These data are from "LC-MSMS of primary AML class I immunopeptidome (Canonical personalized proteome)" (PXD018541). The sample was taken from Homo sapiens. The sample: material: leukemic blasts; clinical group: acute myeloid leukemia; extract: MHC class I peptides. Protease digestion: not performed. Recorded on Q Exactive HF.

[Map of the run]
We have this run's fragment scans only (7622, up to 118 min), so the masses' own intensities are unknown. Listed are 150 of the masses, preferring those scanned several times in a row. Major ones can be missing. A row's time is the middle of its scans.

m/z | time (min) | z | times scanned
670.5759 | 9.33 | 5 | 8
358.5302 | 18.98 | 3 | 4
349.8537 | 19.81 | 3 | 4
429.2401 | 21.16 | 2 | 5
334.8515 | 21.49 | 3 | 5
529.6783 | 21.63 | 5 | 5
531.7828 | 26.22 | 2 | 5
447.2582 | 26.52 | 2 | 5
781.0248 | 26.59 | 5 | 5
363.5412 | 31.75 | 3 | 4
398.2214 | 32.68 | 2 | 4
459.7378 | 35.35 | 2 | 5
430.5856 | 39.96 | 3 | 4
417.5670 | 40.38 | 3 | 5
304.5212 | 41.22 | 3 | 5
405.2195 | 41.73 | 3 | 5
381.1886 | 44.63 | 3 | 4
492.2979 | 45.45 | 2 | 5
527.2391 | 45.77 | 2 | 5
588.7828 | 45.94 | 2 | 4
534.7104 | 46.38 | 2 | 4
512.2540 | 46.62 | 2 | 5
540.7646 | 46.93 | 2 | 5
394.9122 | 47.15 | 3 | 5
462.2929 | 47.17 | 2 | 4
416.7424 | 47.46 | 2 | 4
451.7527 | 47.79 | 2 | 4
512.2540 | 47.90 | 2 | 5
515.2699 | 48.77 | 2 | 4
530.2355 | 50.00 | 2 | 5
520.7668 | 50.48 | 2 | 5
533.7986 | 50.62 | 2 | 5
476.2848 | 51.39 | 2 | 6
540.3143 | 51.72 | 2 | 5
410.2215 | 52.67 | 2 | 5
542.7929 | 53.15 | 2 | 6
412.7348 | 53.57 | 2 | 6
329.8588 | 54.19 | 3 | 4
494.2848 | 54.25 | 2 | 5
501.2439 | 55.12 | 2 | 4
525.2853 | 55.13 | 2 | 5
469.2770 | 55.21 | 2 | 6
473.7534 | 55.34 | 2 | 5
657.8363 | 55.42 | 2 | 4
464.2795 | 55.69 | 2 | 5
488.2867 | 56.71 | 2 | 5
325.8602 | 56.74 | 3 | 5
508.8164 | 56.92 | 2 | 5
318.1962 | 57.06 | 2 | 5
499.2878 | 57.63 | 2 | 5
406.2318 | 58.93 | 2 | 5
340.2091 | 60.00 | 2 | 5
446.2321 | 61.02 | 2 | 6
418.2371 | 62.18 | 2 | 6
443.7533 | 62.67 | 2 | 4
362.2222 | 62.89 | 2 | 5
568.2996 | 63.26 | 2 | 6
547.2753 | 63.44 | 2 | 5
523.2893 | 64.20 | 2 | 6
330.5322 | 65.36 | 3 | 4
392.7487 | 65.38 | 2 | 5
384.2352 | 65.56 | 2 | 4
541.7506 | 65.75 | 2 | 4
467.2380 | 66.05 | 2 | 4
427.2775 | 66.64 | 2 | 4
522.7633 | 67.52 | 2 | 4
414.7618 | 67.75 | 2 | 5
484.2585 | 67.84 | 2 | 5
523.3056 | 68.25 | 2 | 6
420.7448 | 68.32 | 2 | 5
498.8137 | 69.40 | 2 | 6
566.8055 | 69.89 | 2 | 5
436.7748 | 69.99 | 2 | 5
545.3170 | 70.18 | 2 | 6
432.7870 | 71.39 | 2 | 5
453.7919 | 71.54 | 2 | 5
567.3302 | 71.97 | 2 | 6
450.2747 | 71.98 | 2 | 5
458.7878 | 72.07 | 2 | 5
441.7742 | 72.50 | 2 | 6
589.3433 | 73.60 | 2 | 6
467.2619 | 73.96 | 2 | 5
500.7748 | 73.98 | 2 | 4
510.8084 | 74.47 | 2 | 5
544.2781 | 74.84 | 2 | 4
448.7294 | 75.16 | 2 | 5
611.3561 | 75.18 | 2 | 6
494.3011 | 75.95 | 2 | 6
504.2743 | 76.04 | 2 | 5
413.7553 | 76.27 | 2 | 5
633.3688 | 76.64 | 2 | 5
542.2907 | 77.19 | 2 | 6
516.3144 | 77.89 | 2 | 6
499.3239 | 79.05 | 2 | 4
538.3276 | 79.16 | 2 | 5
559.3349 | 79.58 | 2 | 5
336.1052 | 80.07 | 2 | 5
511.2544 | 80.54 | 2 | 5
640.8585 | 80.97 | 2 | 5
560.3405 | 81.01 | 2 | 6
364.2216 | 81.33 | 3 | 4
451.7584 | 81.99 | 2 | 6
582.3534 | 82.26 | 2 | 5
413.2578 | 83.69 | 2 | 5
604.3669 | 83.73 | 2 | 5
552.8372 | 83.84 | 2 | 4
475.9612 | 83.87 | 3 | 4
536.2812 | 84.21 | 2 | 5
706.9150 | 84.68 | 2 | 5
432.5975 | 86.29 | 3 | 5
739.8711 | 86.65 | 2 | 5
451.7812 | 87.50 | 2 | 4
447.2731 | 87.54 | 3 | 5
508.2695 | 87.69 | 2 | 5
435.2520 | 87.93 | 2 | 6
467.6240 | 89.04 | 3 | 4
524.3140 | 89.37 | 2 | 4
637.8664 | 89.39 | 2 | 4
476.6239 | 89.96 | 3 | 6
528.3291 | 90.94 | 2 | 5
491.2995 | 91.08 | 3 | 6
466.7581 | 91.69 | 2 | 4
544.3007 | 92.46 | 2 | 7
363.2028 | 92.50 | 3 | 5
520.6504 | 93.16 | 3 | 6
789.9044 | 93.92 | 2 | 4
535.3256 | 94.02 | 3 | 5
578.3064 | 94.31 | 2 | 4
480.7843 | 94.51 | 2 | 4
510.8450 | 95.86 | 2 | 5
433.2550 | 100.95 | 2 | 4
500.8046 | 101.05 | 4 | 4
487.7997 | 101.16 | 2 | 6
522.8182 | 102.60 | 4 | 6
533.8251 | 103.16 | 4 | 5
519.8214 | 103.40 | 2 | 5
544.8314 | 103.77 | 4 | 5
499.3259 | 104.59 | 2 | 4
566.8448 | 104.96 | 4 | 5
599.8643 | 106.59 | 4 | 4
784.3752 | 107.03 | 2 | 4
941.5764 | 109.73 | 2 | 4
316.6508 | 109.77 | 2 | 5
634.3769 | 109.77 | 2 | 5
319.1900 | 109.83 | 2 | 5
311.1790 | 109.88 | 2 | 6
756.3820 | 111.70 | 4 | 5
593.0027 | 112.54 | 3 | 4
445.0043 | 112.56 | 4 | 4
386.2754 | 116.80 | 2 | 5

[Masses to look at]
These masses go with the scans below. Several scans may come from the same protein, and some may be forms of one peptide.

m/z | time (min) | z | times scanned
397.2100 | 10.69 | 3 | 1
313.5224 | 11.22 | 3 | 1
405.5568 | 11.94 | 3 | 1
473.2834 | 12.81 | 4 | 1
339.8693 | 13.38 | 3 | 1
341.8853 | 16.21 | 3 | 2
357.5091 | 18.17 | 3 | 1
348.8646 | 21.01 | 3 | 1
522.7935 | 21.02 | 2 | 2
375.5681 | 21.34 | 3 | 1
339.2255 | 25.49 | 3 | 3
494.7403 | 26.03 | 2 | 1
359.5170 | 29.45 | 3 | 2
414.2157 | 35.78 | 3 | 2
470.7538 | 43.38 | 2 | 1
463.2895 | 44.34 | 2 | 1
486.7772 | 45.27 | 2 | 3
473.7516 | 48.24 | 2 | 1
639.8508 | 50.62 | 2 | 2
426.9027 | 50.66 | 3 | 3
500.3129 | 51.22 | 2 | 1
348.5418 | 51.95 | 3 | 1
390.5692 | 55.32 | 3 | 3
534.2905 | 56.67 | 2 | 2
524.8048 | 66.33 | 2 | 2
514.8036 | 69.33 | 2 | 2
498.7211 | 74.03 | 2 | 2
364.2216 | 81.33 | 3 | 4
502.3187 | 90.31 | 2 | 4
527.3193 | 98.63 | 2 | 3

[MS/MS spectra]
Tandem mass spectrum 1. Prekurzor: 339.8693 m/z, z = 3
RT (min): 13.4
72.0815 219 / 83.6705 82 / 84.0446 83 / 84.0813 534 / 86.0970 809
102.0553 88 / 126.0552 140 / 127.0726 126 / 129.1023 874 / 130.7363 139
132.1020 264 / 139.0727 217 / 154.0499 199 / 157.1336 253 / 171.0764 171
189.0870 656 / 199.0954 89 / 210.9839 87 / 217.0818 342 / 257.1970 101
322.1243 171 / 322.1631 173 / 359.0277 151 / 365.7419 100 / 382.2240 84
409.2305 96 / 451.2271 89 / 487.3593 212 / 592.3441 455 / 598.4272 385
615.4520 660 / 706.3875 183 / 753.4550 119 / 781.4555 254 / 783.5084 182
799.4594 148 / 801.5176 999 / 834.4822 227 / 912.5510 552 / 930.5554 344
Fragment matches: 72.0815 -> imm V; 84.0446 -> imm E-H2O; 84.0813 -> imm K-NH3; 86.0970 -> imm L/I; 102.0553 -> imm E; 132.1020 -> y1; 189.0870 -> a2; 217.0818 -> b2; 257.1970 -> internal-KK; 365.7419 -> y6²⁺; 487.3593 -> y4; 598.4272 -> y5-NH3; 615.4520 -> y5; 783.5084 -> y7-H2O; 801.5176 -> y7; 912.5510 -> y8-H2O; 930.5554 -> y8
Candidates:
1) SEADKKKVL (98%)

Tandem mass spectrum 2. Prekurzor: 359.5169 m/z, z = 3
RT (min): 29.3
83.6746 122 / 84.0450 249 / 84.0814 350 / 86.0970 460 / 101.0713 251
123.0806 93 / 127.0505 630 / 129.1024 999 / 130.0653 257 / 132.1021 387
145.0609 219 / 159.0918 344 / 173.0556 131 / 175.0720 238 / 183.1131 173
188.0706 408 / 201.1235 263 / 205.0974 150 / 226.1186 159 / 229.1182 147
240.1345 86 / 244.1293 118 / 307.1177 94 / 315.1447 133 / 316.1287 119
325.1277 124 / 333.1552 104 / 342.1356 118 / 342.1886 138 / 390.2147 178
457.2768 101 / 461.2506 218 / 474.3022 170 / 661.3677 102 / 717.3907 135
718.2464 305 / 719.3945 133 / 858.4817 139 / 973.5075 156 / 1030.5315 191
Fragment matches: 84.0450 -> imm Q-NH3; 84.0814 -> imm K-NH3; 101.0713 -> imm Q; 145.0609 -> a2; 159.0918 -> imm W; 173.0556 -> b2; 205.0974 -> y1; 315.1447 -> y2-H2O; 316.1287 -> y2-NH3; 333.1552 -> y2; 461.2506 -> y3; 661.3677 -> y5
Candidates:
1) GDDKTVKQW (99%)

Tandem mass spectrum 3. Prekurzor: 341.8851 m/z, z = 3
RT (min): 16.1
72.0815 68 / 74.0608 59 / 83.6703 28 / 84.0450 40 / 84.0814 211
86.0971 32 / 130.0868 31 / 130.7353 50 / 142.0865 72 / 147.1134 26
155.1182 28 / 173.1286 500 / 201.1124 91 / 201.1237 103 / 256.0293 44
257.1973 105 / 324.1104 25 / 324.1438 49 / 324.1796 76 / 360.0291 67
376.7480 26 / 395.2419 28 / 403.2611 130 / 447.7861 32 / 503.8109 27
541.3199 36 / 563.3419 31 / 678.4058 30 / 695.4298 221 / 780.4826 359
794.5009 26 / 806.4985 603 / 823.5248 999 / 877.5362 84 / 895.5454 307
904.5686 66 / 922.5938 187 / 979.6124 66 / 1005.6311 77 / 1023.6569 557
Fragment matches: 72.0815 -> imm V; 74.0608 -> y1²⁺; 84.0814 -> imm K-NH3; 86.0971 -> imm L/I; 130.0868 -> y1-NH3; 147.1134 -> y1; 173.1286 -> a2; 201.1237 -> b2; 780.4826 -> b7; 806.4985 -> y7-NH3; 823.5248 -> y7; 877.5362 -> b8; 922.5938 -> y8
Candidates:
1) TVPRRLGPK (95%)

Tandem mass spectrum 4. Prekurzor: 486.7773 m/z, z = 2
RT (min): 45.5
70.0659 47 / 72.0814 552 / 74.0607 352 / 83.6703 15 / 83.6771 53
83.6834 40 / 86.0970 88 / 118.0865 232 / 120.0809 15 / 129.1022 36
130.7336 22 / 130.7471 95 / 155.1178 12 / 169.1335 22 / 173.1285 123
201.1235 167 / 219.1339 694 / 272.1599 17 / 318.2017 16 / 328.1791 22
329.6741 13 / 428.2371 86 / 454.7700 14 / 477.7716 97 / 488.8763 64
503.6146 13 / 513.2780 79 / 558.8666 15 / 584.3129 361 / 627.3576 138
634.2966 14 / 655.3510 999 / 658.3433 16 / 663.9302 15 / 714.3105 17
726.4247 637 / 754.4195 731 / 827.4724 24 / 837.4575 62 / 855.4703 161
Fragment matches: 72.0814 -> imm V; 74.0607 -> imm T; 86.0970 -> imm L/I; 118.0865 -> y1; 201.1235 -> y2-H2O; 219.1339 -> y2; 272.1599 -> internal-AVT; 318.2017 -> y3; 328.1791 -> b6²⁺; 428.2371 -> b8²⁺; 477.7716 -> precursor-H2O²⁺; 513.2780 -> b4; 584.3129 -> b5; 627.3576 -> a6; 655.3510 -> b6; 726.4247 -> a7; 754.4195 -> b7; 827.4724 -> a8; 837.4575 -> b8-H2O; 855.4703 -> b8
Candidates:
1) RLNEAAVTV (99%)

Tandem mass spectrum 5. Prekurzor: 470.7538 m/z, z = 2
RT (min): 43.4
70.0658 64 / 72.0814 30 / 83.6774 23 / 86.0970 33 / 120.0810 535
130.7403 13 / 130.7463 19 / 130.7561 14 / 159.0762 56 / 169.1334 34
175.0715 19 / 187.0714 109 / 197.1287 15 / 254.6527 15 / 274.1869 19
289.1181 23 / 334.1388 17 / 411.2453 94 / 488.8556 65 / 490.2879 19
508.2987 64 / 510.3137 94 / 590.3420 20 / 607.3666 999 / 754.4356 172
Fragment matches: 70.0658 -> imm P; 72.0814 -> imm V; 120.0810 -> imm F; 159.0762 -> a2; 169.1334 -> internal-PV-CO; 187.0714 -> b2; 197.1287 -> internal-PV; 274.1869 -> y2; 334.1388 -> b3; 411.2453 -> y3; 490.2879 -> internal-PVHR; 510.3137 -> y4; 590.3420 -> y5-NH3; 607.3666 -> y5; 754.4356 -> y6
Candidates:
1) DAFPVHRV (99%)

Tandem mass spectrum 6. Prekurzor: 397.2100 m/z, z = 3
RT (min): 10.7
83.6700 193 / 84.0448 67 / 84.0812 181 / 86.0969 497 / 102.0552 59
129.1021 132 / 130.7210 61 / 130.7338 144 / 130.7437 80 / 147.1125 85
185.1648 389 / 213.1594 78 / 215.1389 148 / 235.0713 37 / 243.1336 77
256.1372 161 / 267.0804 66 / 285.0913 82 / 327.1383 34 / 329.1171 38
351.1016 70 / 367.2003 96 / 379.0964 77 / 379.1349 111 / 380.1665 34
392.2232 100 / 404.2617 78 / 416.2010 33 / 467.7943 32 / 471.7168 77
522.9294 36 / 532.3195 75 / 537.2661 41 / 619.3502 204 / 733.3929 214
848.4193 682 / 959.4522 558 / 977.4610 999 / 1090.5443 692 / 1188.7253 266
Fragment matches: 84.0448 -> imm E-H2O; 84.0812 -> imm K-NH3; 86.0969 -> imm L/I; 102.0552 -> imm E; 129.1021 -> y1-H2O; 147.1125 -> y1; 185.1648 -> a2; 213.1594 -> b2; 215.1389 -> internal-LE-CO; 243.1336 -> internal-LE; 367.2003 -> y6²⁺; 404.2617 -> y3; 416.2010 -> y7-NH3²⁺; 532.3195 -> y4; 537.2661 -> y9-NH3²⁺; 619.3502 -> y5; 733.3929 -> y6; 848.4193 -> y7; 959.4522 -> y8-H2O; 977.4610 -> y8; 1090.5443 -> y9
Candidates:
1) VLEDNSQRTK (99%)

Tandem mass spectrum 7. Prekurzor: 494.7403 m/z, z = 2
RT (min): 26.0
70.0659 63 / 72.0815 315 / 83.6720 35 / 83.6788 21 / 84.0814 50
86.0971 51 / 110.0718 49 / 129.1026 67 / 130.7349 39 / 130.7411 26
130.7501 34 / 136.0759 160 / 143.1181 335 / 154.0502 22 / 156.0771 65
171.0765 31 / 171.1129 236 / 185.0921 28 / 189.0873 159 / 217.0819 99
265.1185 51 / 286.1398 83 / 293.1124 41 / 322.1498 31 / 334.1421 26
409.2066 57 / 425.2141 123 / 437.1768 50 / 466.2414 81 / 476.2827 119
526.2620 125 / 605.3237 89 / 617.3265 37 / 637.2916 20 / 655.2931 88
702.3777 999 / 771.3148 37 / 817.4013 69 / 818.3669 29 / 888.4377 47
Fragment matches: 70.0659 -> imm P; 72.0815 -> imm V; 110.0718 -> imm H; 136.0759 -> imm Y; 143.1181 -> a2; 156.0771 -> y1; 171.1129 -> b2; 425.2141 -> y4; 526.2620 -> y5; 637.2916 -> y6-H2O; 818.3669 -> y7
Candidates:
1) AVYETPTAH (98%)
Further peaks fit a co-eluting peptide: VADPETRTV [z=2] - 286.1398 -> b3; 476.2827 -> y4; 605.3237 -> y5; 702.3777 -> y6; 817.4013 -> y7; 888.4377 -> y8

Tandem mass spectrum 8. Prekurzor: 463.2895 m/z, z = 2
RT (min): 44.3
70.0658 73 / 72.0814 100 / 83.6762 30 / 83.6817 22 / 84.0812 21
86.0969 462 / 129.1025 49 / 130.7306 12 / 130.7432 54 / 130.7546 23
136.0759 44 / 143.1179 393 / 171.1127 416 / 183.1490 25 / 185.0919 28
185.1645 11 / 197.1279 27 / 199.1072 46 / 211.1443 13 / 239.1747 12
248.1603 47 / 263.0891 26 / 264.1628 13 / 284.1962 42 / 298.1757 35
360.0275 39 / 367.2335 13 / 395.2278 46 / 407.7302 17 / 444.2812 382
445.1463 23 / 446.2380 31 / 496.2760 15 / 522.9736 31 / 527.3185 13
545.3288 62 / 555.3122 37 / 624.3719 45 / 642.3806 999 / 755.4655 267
Fragment matches: 70.0658 -> imm P; 72.0814 -> imm V; 84.0812 -> imm K-NH3; 86.0969 -> imm L/I; 129.1025 -> y1-H2O; 143.1179 -> a2; 171.1127 -> b2; 183.1490 -> internal-LP-CO; 197.1279 -> internal-PV; 199.1072 -> internal-PT; 211.1443 -> internal-LP; 248.1603 -> y2; 264.1628 -> y5-H2O²⁺; 284.1962 -> b3; 298.1757 -> internal-TPV; 395.2278 -> internal-PTPV; 444.2812 -> y4; 496.2760 -> internal-PTPVT; 527.3185 -> y5-H2O; 545.3288 -> y5; 624.3719 -> y6-H2O; 642.3806 -> y6; 755.4655 -> y7
Candidates:
1) AVLPTPVTK (99%)

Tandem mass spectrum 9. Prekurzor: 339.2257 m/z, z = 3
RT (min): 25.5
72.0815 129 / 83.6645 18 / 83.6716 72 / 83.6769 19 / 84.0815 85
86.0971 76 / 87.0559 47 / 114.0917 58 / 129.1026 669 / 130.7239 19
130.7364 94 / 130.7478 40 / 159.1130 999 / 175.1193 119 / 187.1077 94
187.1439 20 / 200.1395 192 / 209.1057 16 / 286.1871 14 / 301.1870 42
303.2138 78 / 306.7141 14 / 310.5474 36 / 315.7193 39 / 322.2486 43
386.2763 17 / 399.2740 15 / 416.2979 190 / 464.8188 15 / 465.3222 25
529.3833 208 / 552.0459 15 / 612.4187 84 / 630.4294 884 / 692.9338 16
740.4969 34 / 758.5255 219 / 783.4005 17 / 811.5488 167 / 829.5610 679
Fragment matches: 72.0815 -> imm V; 84.0815 -> imm K-NH3; 86.0971 -> imm L/I; 159.1130 -> a2; 175.1193 -> y1; 187.1077 -> b2; 200.1395 -> y3-NH3²⁺; 286.1871 -> y2-NH3; 301.1870 -> internal-AKT; 303.2138 -> y2; 306.7141 -> y5-H2O²⁺; 315.7193 -> y5²⁺; 399.2740 -> y3-NH3; 416.2979 -> y3; 464.8188 -> y8²⁺; 529.3833 -> y4; 612.4187 -> y5-H2O; 630.4294 -> y5; 758.5255 -> y6; 811.5488 -> y7-H2O; 829.5610 -> y7
Candidates:
1) SVAKTILKR (99%)

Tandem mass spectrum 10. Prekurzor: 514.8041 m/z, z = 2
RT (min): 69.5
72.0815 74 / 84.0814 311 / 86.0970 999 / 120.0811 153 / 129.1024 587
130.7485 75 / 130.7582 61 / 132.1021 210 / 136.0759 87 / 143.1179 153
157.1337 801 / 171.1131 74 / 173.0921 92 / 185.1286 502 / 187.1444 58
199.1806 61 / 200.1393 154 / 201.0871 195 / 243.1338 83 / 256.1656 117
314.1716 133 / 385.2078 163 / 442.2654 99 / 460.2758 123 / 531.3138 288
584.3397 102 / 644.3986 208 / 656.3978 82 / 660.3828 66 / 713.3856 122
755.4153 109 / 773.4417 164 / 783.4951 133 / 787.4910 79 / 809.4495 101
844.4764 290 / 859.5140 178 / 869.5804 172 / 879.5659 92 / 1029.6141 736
Fragment matches: nothing assigned
Candidates: unassigned

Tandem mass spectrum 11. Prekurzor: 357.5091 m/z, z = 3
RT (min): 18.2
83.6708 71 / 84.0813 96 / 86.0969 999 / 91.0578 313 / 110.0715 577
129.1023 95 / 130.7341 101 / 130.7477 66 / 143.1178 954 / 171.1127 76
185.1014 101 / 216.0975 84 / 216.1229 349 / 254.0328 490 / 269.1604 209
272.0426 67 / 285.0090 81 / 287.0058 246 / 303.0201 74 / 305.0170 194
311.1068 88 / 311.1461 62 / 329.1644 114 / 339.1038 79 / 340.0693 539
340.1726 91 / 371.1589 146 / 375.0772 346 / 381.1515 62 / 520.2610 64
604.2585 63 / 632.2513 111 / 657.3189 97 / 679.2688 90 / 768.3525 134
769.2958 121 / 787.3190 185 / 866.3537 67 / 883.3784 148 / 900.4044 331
Fragment matches: 86.0969 -> imm L/I; 110.0715 -> imm H; 143.1178 -> a2; 171.1127 -> b2; 269.1604 -> y2; 329.1644 -> y5²⁺; 381.1515 -> internal-NEH; 520.2610 -> y4; 657.3189 -> y5; 768.3525 -> y6-H2O; 883.3784 -> y7-NH3; 900.4044 -> y7
Candidates:
1) GLNEHNHHL (99%)

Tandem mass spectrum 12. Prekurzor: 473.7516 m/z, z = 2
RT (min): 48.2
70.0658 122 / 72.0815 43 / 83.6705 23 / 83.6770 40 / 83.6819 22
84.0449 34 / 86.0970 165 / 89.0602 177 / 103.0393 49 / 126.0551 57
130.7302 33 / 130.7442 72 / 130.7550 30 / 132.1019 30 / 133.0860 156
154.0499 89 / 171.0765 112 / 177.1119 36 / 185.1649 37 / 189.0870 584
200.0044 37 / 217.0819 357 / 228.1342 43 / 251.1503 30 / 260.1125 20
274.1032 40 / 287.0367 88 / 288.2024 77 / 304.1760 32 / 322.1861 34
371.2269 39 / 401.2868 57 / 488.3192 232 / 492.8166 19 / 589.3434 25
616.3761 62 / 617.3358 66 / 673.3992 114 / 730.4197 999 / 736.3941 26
Fragment matches: 84.0449 -> imm E-H2O; 86.0970 -> imm L/I; 132.1019 -> y1; 189.0870 -> a2; 217.0819 -> b2; 274.1032 -> b3; 488.3192 -> y4; 616.3761 -> y5; 673.3992 -> y6; 730.4197 -> y7
Candidates:
1) SEGGQLRSI (99%)

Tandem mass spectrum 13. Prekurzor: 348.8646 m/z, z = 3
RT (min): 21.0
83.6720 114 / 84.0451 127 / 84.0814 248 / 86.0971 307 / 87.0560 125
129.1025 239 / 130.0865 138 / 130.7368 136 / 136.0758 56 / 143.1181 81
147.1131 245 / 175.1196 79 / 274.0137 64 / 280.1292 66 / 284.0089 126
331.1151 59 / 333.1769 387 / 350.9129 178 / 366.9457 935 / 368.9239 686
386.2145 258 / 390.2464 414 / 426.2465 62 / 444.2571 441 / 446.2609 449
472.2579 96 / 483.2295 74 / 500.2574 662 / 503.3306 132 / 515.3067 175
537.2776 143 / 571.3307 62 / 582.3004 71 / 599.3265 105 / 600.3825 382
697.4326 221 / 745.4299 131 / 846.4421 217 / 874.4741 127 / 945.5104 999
Fragment matches: 84.0451 -> imm E-H2O; 84.0814 -> imm K-NH3; 86.0971 -> imm L/I; 87.0560 -> imm N; 129.1025 -> y1-H2O; 130.0865 -> y1-NH3; 147.1131 -> y1; 333.1769 -> y3; 386.2145 -> b3; 446.2609 -> y4; 483.2295 -> b4-NH3; 500.2574 -> b4; 571.3307 -> a5; 582.3004 -> b5-NH3; 599.3265 -> b5
Candidates:
1) RTQNVLGEK (99%)

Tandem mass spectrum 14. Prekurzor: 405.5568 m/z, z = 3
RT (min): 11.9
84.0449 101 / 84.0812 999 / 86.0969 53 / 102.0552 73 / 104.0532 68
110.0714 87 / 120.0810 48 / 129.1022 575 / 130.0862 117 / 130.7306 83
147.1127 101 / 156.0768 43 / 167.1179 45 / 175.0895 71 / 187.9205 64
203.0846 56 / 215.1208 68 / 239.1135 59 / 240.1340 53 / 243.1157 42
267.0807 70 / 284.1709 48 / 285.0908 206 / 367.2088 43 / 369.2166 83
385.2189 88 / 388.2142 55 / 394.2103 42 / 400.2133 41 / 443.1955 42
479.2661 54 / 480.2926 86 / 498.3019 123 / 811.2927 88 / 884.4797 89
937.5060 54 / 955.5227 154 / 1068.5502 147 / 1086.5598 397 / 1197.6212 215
Fragment matches: 84.0449 -> imm E-H2O; 84.0812 -> imm K-NH3; 86.0969 -> imm L/I; 102.0552 -> imm E; 104.0532 -> imm M; 110.0714 -> imm H; 129.1022 -> y1-H2O; 130.0862 -> y1-NH3; 147.1127 -> y1; 243.1157 -> b2-NH3; 284.1709 -> y2; 367.2088 -> y3-H2O; 369.2166 -> y6-H2O²⁺; 385.2189 -> y3; 443.1955 -> b4-NH3; 480.2926 -> y4-H2O; 498.3019 -> y4; 884.4797 -> y7; 937.5060 -> y8-H2O; 955.5227 -> y8; 1068.5502 -> b9; 1086.5598 -> y9
Candidates:
1) KMAEEKLTHK (99%)

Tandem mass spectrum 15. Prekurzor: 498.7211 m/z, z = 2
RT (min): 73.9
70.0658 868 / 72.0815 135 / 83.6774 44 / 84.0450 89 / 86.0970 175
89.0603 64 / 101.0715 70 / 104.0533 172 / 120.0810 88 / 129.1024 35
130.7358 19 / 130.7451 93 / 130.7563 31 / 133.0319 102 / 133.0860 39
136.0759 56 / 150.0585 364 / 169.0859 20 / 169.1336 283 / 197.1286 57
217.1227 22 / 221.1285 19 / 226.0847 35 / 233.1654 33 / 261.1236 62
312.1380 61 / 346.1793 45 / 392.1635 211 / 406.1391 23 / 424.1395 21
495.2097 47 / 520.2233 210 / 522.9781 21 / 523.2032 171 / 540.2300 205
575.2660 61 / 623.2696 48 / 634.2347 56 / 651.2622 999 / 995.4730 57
Fragment matches: 70.0658 -> imm P; 72.0815 -> imm V; 84.0450 -> imm Q-NH3; 101.0715 -> imm Q; 104.0533 -> imm M; 136.0759 -> imm Y; 150.0585 -> y1; 169.1336 -> internal-PV-CO; 197.1286 -> internal-PV; 261.1236 -> internal-PY; 346.1793 -> y3; 392.1635 -> b3; 495.2097 -> a4; 520.2233 -> internal-PYMQ; 523.2032 -> b4; 623.2696 -> a5; 634.2347 -> b5-NH3; 651.2622 -> b5
Candidates:
1) MPYMQPVM (95%)

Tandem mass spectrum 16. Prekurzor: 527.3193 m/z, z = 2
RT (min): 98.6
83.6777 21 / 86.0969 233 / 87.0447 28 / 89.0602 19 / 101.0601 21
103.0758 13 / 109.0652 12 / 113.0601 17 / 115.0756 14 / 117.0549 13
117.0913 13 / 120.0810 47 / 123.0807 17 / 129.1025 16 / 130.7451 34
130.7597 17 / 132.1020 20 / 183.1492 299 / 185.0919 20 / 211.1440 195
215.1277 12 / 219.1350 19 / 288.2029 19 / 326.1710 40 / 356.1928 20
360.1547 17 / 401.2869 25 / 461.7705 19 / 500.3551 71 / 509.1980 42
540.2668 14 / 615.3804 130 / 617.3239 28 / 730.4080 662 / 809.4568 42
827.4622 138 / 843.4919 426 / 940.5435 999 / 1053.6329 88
Fragment matches: 86.0969 -> imm L/I; 132.1020 -> y1; 183.1492 -> a2; 211.1440 -> b2; 288.2029 -> y2; 326.1710 -> internal-PID; 401.2869 -> y3; 461.7705 -> b8²⁺; 500.3551 -> y4; 540.2668 -> internal-PIDDV; 615.3804 -> y5; 730.4080 -> y6; 843.4919 -> y7; 940.5435 -> y8; 1053.6329 -> precursor
Candidates:
1) LPIDDVLRI (99%)

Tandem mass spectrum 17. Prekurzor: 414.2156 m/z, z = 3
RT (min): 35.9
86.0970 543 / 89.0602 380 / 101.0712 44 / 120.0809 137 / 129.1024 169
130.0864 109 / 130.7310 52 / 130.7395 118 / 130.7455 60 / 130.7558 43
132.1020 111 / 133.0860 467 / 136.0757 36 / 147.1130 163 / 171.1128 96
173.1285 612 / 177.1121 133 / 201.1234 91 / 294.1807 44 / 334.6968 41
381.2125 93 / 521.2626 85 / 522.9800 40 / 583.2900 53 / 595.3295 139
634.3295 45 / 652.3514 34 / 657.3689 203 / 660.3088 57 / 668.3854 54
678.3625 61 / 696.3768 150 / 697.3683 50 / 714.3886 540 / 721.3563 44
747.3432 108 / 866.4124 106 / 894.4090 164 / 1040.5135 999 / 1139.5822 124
Fragment matches: 120.0809 -> imm F; 129.1024 -> y1-H2O; 130.0864 -> y1-NH3; 136.0757 -> imm Y; 147.1130 -> y1; 173.1285 -> a2; 201.1234 -> b2; 294.1807 -> y2; 381.2125 -> y3; 634.3295 -> b5; 721.3563 -> y6; 1040.5135 -> y8; 1139.5822 -> y9
Candidates:
1) TVYRNPESFK (99%)

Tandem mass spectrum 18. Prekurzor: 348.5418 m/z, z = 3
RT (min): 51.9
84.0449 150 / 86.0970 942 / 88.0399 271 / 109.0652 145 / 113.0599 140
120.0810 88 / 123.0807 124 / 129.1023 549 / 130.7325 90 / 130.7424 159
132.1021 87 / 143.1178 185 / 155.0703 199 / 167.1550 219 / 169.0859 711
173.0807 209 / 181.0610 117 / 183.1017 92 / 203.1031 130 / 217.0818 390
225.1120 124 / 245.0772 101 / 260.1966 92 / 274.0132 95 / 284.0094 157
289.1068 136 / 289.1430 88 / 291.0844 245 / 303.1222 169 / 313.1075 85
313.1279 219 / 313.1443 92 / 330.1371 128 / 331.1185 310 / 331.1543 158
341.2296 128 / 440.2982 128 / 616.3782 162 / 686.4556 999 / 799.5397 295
Fragment matches: 84.0449 -> imm E-H2O; 86.0970 -> imm L/I; 88.0399 -> a1; 132.1021 -> y1; 217.0818 -> a2; 245.0772 -> b2; 260.1966 -> y2; 686.4556 -> y6; 799.5397 -> y7
Candidates:
1) DELGLQKKL (98%)

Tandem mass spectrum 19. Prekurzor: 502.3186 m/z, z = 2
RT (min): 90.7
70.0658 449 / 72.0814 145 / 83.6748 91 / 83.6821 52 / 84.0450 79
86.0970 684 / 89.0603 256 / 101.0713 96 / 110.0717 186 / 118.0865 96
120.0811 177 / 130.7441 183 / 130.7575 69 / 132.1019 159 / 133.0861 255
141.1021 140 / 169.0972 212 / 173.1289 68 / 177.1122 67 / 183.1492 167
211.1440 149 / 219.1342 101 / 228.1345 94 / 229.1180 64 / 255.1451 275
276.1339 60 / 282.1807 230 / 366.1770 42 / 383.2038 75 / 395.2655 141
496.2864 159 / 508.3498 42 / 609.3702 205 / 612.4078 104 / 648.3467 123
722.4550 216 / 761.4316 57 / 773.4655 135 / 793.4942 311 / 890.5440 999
Fragment matches: 70.0658 -> imm P; 72.0814 -> imm V; 84.0450 -> imm Q-NH3; 86.0970 -> imm L/I; 101.0713 -> imm Q; 110.0717 -> imm H; 118.0865 -> y1; 141.1021 -> internal-PA-CO; 169.0972 -> internal-PA; 183.1492 -> a2; 211.1440 -> b2; 255.1451 -> y2; 282.1807 -> b3; 366.1770 -> y3-NH3; 383.2038 -> y3; 395.2655 -> b4; 496.2864 -> y4; 508.3498 -> b5; 609.3702 -> y5; 722.4550 -> y6; 793.4942 -> y7; 890.5440 -> y8
Candidates:
1) LPALLLQHV (99%)

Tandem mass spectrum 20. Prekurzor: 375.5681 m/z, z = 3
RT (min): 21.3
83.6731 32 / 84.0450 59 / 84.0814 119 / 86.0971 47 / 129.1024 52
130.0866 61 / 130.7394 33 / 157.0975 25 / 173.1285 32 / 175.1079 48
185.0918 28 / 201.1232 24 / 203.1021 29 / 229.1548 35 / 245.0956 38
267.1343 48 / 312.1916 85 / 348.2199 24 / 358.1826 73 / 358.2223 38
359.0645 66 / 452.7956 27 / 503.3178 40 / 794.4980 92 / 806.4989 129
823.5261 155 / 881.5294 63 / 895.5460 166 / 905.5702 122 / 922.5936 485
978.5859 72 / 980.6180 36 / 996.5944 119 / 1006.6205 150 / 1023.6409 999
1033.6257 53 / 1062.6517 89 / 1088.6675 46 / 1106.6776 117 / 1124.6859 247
Against scan 3, the neutral mass is about 101.05 Da heavier. The peaks in common include scan 3's y7 and y8. Shifted by that mass: that scan's b7 to 881.5294 (b8 here), b8 to 978.5859 (b9 here).
Fragment matches: 84.0814 -> imm K-NH3; 86.0971 -> imm L/I; 129.1024 -> y1-H2O; 130.0866 -> y1-NH3; 173.1285 -> internal-TV-CO; 175.1079 -> a2; 185.0918 -> b2-H2O; 201.1232 -> internal-TV; 203.1021 -> b2; 503.3178 -> y9-H2O²⁺; 806.4989 -> b7-H2O; 823.5261 -> y7; 881.5294 -> b8; 905.5702 -> y8-NH3; 922.5936 -> y8; 978.5859 -> b9; 1006.6205 -> y9-NH3; 1023.6409 -> y9; 1124.6859 -> precursor
Candidates:
1) TTVPRRLGPK (99%)

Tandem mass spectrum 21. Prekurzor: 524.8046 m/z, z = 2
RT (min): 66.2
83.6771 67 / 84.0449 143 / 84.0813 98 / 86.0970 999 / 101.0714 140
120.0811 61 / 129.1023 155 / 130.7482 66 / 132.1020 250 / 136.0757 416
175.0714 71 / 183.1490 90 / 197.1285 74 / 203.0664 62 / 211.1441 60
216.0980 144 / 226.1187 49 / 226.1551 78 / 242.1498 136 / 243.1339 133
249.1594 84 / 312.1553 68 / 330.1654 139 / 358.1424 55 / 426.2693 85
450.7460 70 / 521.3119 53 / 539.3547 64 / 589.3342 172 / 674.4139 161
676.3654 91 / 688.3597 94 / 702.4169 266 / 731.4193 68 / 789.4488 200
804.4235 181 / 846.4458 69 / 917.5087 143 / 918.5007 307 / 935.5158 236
Fragment matches: 84.0449 -> imm Q-NH3; 84.0813 -> imm K-NH3; 86.0970 -> imm L/I; 101.0714 -> imm Q; 132.1020 -> y1; 136.0757 -> imm Y; 183.1490 -> a2; 211.1441 -> b2; 216.0980 -> internal-SQ; 226.1551 -> internal-PK; 242.1498 -> y2-H2O; 243.1339 -> y2-NH3; 330.1654 -> y3-NH3; 426.2693 -> b4; 450.7460 -> b8-NH3²⁺; 539.3547 -> b5; 589.3342 -> internal-PKSIY; 676.3654 -> internal-PKSIYS; 702.4169 -> b6; 789.4488 -> b7; 917.5087 -> b8; 918.5007 -> y8-NH3; 935.5158 -> y8
Candidates:
1) LPKSIYSQI (99%)

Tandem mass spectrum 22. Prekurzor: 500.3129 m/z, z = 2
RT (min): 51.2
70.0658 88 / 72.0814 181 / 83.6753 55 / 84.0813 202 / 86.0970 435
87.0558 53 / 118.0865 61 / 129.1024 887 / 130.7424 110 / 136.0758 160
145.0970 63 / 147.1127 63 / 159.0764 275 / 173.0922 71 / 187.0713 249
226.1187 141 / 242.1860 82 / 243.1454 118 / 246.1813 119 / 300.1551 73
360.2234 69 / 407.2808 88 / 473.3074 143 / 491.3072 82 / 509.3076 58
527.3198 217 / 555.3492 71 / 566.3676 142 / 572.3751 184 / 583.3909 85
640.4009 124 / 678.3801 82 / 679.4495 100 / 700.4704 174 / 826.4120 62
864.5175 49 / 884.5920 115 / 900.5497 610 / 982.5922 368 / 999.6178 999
Fragment matches: 72.0814 -> imm V; 84.0813 -> imm K-NH3; 86.0970 -> imm L/I; 87.0558 -> imm N; 118.0865 -> y1; 159.0764 -> a2; 187.0713 -> b2; 246.1813 -> y2; 300.1551 -> b3; 360.2234 -> y3; 407.2808 -> y7²⁺; 473.3074 -> y4; 491.3072 -> precursor-H2O²⁺; 509.3076 -> b5-H2O; 527.3198 -> b5; 555.3492 -> y5-NH3; 572.3751 -> y5; 640.4009 -> b6; 700.4704 -> y6; 884.5920 -> y8; 999.6178 -> precursor
Candidates:
1) DALKVINKV (99%)

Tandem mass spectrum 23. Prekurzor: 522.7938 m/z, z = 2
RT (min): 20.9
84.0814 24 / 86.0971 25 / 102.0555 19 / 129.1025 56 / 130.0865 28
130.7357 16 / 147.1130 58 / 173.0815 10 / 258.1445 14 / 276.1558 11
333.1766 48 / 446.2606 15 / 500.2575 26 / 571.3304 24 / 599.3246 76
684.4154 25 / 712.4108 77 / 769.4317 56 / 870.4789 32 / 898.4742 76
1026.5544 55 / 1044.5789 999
The same neutral mass as scan 13, in a different charge state and at about the same time. Shared peaks include scan 13's b4, b5, y1, y3 and y4.
Fragment matches: 84.0814 -> imm K-NH3; 86.0971 -> imm L/I; 102.0555 -> imm E; 129.1025 -> y1-H2O; 130.0865 -> y1-NH3; 147.1130 -> y1; 258.1445 -> y2-H2O; 276.1558 -> y2; 333.1766 -> y3; 446.2606 -> y4; 500.2575 -> b4; 571.3304 -> a5; 599.3246 -> b5; 684.4154 -> a6; 712.4108 -> b6; 769.4317 -> b7; 870.4789 -> a8; 898.4742 -> b8; 1044.5789 -> precursor
Candidates:
1) RTQNVLGEK (99%)

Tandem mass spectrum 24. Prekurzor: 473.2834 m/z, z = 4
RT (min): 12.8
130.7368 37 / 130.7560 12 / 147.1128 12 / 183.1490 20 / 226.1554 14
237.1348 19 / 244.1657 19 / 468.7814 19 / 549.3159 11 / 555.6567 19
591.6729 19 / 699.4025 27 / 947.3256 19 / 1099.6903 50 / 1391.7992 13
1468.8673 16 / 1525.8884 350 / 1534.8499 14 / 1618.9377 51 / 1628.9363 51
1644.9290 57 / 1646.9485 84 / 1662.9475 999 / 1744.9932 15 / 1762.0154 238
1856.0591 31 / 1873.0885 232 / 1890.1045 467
Fragment matches: 147.1128 -> y1; 226.1554 -> y2-H2O; 237.1348 -> internal-VH; 244.1657 -> y2; 468.7814 -> precursor-H2O⁴⁺; 1468.8673 -> y14; 1525.8884 -> y15; 1628.9363 -> b16-H2O; 1644.9290 -> y16-H2O; 1646.9485 -> b16; 1662.9475 -> y16; 1744.9932 -> y17-NH3; 1762.0154 -> y17; 1890.1045 -> precursor
Candidates:
1) KVHGSLARAGKVRGQTPK (90%)

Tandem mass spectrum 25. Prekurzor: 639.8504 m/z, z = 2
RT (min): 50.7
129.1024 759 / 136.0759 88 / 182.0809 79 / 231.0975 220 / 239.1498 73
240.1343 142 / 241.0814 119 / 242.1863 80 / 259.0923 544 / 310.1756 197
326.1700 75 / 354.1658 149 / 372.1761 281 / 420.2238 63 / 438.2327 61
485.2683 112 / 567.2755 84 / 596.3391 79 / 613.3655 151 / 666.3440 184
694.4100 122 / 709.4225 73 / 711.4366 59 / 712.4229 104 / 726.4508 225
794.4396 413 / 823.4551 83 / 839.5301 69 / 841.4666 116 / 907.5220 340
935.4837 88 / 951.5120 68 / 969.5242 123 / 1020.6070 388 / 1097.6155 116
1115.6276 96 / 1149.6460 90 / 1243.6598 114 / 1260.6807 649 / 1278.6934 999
Fragment matches: 136.0759 -> imm Y; 182.0809 -> y1; 231.0975 -> a2; 241.0814 -> b2-H2O; 242.1863 -> internal-LK; 259.0923 -> b2; 310.1756 -> y2; 354.1658 -> b3-H2O; 372.1761 -> b3; 420.2238 -> y3-H2O; 438.2327 -> y3; 485.2683 -> internal-KVEQ; 567.2755 -> y4; 666.3440 -> y5; 694.4100 -> b6-H2O; 712.4229 -> b6; 794.4396 -> y6; 823.4551 -> b7-H2O; 841.4666 -> b7; 907.5220 -> y7; 951.5120 -> b8-H2O; 969.5242 -> b8; 1020.6070 -> y8; 1097.6155 -> b9; 1149.6460 -> y9; 1278.6934 -> precursor
Candidates:
1) EEILKVEQKY (99%)

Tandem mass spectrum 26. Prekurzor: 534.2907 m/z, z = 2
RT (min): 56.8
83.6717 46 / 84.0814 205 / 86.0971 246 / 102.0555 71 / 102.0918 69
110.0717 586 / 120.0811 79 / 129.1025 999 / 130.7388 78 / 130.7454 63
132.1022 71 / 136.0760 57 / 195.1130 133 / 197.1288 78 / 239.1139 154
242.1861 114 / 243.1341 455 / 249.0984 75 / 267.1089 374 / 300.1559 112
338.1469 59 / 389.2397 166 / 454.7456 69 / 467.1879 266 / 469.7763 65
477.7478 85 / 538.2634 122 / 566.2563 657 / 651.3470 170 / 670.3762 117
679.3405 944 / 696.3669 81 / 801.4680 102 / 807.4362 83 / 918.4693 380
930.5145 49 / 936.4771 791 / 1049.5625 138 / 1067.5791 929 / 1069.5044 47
Fragment matches: 84.0814 -> imm K-NH3; 86.0971 -> imm L/I; 102.0555 -> imm E; 110.0717 -> imm H; 132.1022 -> y1; 242.1861 -> internal-IK; 243.1341 -> y2-H2O; 300.1559 -> internal-LGE; 389.2397 -> y3; 538.2634 -> a5; 566.2563 -> b5; 651.3470 -> a6; 679.3405 -> b6; 807.4362 -> b7; 918.4693 -> b8-H2O; 930.5145 -> y8; 936.4771 -> b8; 1067.5791 -> precursor
Candidates:
1) HLGEEIKEL (98%)

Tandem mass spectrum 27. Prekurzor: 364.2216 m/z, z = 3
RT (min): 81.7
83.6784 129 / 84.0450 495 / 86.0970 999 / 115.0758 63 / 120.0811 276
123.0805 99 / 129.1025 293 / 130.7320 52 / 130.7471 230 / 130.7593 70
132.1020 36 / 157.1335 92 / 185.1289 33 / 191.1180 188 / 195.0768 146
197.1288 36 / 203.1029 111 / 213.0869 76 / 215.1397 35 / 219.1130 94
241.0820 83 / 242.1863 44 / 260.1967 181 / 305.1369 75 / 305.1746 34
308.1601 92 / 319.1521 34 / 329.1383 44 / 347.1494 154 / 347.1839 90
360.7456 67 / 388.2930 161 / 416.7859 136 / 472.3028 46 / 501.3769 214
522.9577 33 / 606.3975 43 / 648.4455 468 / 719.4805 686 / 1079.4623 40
Fragment matches: 84.0450 -> imm E-H2O; 86.0970 -> imm L/I; 120.0811 -> imm F; 132.1020 -> y1; 157.1335 -> internal-IA-CO; 185.1289 -> internal-IA; 191.1180 -> internal-AF-CO; 219.1130 -> internal-AF; 241.0820 -> b2-H2O; 242.1863 -> y2-H2O; 260.1967 -> y2; 388.2930 -> y3; 416.7859 -> y7²⁺; 472.3028 -> y8-H2O²⁺; 501.3769 -> y4; 648.4455 -> y5; 719.4805 -> y6
Candidates:
1) EEIAFLKKL (99%)

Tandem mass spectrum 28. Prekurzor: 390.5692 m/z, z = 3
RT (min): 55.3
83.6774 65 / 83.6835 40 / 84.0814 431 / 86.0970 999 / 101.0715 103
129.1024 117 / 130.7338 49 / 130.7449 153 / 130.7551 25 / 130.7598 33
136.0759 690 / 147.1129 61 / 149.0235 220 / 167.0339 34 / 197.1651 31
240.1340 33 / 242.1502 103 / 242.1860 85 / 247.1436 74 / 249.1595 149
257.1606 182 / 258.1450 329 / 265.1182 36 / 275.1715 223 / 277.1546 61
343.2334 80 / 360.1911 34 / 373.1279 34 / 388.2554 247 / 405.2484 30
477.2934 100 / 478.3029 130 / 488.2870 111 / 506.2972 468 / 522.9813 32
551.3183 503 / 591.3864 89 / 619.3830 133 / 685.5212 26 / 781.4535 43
Fragment matches: 84.0814 -> imm K-NH3; 86.0970 -> imm L/I; 101.0715 -> imm Q; 129.1024 -> y1-H2O; 136.0759 -> imm Y; 147.1129 -> y1; 242.1502 -> internal-LQ; 249.1595 -> internal-YL-CO; 257.1606 -> y2-H2O; 258.1450 -> y2-NH3; 265.1182 -> internal-TY; 275.1715 -> y2; 277.1546 -> internal-YL; 388.2554 -> y3; 405.2484 -> internal-KYL; 506.2972 -> internal-LTYK; 551.3183 -> y4; 591.3864 -> a5; 619.3830 -> b5
Candidates:
1) ILTYKYLQK (99%)

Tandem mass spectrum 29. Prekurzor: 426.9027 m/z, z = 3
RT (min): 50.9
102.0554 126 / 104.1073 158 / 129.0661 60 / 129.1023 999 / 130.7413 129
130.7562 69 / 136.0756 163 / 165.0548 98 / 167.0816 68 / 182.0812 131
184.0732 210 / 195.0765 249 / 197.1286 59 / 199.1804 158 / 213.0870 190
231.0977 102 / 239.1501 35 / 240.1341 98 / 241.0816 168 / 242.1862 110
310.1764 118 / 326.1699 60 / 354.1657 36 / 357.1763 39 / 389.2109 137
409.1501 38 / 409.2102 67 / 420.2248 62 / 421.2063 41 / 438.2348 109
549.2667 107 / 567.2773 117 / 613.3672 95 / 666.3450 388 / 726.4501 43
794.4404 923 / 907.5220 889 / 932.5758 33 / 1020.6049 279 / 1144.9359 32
The same neutral mass as scan 25, at another charge and at about the same time. Recurring here: that scan's y1, y2, y3, y4, y5, y6, y7 and y8.
Fragment matches: 102.0554 -> a1; 136.0756 -> imm Y; 182.0812 -> y1; 231.0977 -> a2; 241.0816 -> b2-H2O; 242.1862 -> internal-LK; 310.1764 -> y2; 354.1657 -> b3-H2O; 357.1763 -> internal-VEQ; 389.2109 -> y6-NH3²⁺; 420.2248 -> y3-H2O; 421.2063 -> y3-NH3; 438.2348 -> y3; 549.2667 -> y4-H2O; 567.2773 -> y4; 666.3450 -> y5; 794.4404 -> y6; 907.5220 -> y7; 1020.6049 -> y8
Candidates:
1) EEILKVEQKY (99%)

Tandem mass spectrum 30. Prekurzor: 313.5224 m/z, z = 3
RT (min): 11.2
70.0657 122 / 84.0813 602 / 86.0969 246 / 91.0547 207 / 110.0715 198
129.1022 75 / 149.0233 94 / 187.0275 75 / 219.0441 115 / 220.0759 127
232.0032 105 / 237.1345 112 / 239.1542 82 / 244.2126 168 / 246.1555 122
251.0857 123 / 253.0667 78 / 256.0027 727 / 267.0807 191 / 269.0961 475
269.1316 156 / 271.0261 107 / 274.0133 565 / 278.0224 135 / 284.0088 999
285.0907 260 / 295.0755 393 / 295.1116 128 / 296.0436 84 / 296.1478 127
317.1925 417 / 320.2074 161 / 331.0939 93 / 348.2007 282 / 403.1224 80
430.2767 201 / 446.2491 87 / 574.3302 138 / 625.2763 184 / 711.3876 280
Fragment matches: 84.0813 -> imm K-NH3; 86.0969 -> imm L/I; 110.0715 -> imm H; 246.1555 -> y2; 317.1925 -> y3; 348.2007 -> b3-NH3; 430.2767 -> y4; 574.3302 -> y6; 711.3876 -> y7
Candidates:
1) KVHGSLARA (99%)

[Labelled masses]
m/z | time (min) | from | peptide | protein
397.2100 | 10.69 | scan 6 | VLEDNSQRTK | MACF1
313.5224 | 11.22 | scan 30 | KVHGSLARA | FAU
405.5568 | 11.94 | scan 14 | KMAEEKLTHK | STMN1
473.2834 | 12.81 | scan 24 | KVHGSLARAGKVRGQTPK | FAU
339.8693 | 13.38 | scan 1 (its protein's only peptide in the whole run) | SEADKKKVL | HSPA1A (rests on one peptide)
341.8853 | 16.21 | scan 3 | TVPRRLGPK | RPS6
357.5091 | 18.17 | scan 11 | GLNEHNHHL | CTBP1
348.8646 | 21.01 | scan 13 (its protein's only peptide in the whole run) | RTQNVLGEK | RPS3 (rests on one peptide)
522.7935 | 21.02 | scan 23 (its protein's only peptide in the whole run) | RTQNVLGEK | RPS3 (rests on one peptide)
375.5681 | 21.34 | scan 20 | TTVPRRLGPK | RPS6
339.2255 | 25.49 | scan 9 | SVAKTILKR | MOB1A (or a close relative)
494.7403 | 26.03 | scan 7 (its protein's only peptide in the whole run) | AVYETPTAH | TOLLIP (rests on one peptide)
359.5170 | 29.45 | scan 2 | GDDKTVKQW | DCAF13
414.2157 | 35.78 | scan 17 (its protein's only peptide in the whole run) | TVYRNPESFK | HIGD2A (rests on one peptide)
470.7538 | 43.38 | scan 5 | DAFPVHRV | KLHL13
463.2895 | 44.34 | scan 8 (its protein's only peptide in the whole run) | AVLPTPVTK | PHF2 (rests on one peptide)
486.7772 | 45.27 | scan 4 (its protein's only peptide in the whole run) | RLNEAAVTV | CCNDBP1 (rests on one peptide)
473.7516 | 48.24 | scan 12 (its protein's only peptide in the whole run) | SEGGQLRSI | SNX27 (rests on one peptide)
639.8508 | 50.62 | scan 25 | EEILKVEQKY | SET (or a close relative)
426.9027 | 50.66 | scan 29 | EEILKVEQKY | SET (or a close relative)
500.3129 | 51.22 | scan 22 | DALKVINKV | MACF1
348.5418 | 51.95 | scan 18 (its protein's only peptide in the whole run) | DELGLQKKL | RNF40 (rests on one peptide)
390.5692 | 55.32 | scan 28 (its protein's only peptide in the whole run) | ILTYKYLQK | KIT (rests on one peptide)
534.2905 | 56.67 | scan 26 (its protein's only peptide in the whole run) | HLGEEIKEL | CCDC149 (rests on one peptide)
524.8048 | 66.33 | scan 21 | LPKSIYSQI | DCAF13
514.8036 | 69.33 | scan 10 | unlabelled | -
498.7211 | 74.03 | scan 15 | MPYMQPVM | KLHL13 (or a close relative)
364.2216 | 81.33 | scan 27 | EEIAFLKKL | VIM
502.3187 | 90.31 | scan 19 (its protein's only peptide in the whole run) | LPALLLQHV | HGF (rests on one peptide)
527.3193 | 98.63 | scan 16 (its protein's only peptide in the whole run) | LPIDDVLRI | CRBN (rests on one peptide)

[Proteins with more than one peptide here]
- Scans 2 and 21: 2 peptides of DDB1- and CUL4-associated factor 13 (DCAF13, Q9NV06). These scans cover residues 128-136 and 396-404 of its 445 residues.
- Scans 3 and 20: 2 peptides of Small ribosomal subunit protein eS6 (RPS6, P62753). These scans cover residues 127-136 of its 249 residues.
- Scans 5 and 15: 2 peptides of Kelch-like protein 13 (KLHL13, Q9P2N7). These scans cover residues 103-110 and 321-328 of its 655 residues. 1 of the peptides could also come from a close relative.
- Scans 6 and 22: 2 peptides of Microtubule-actin cross-linking factor 1, isoforms 1/2/3/4/5 (MACF1, Q9UPN3). These scans cover residues 893-902 and 2098-2106 of its 7388 residues.
- Scans 24 and 30: 2 peptides of Ubiquitin-like FUBI-ribosomal protein eS30 fusion protein (FAU, P62861). These scans cover residues 75-92 of its 133 residues.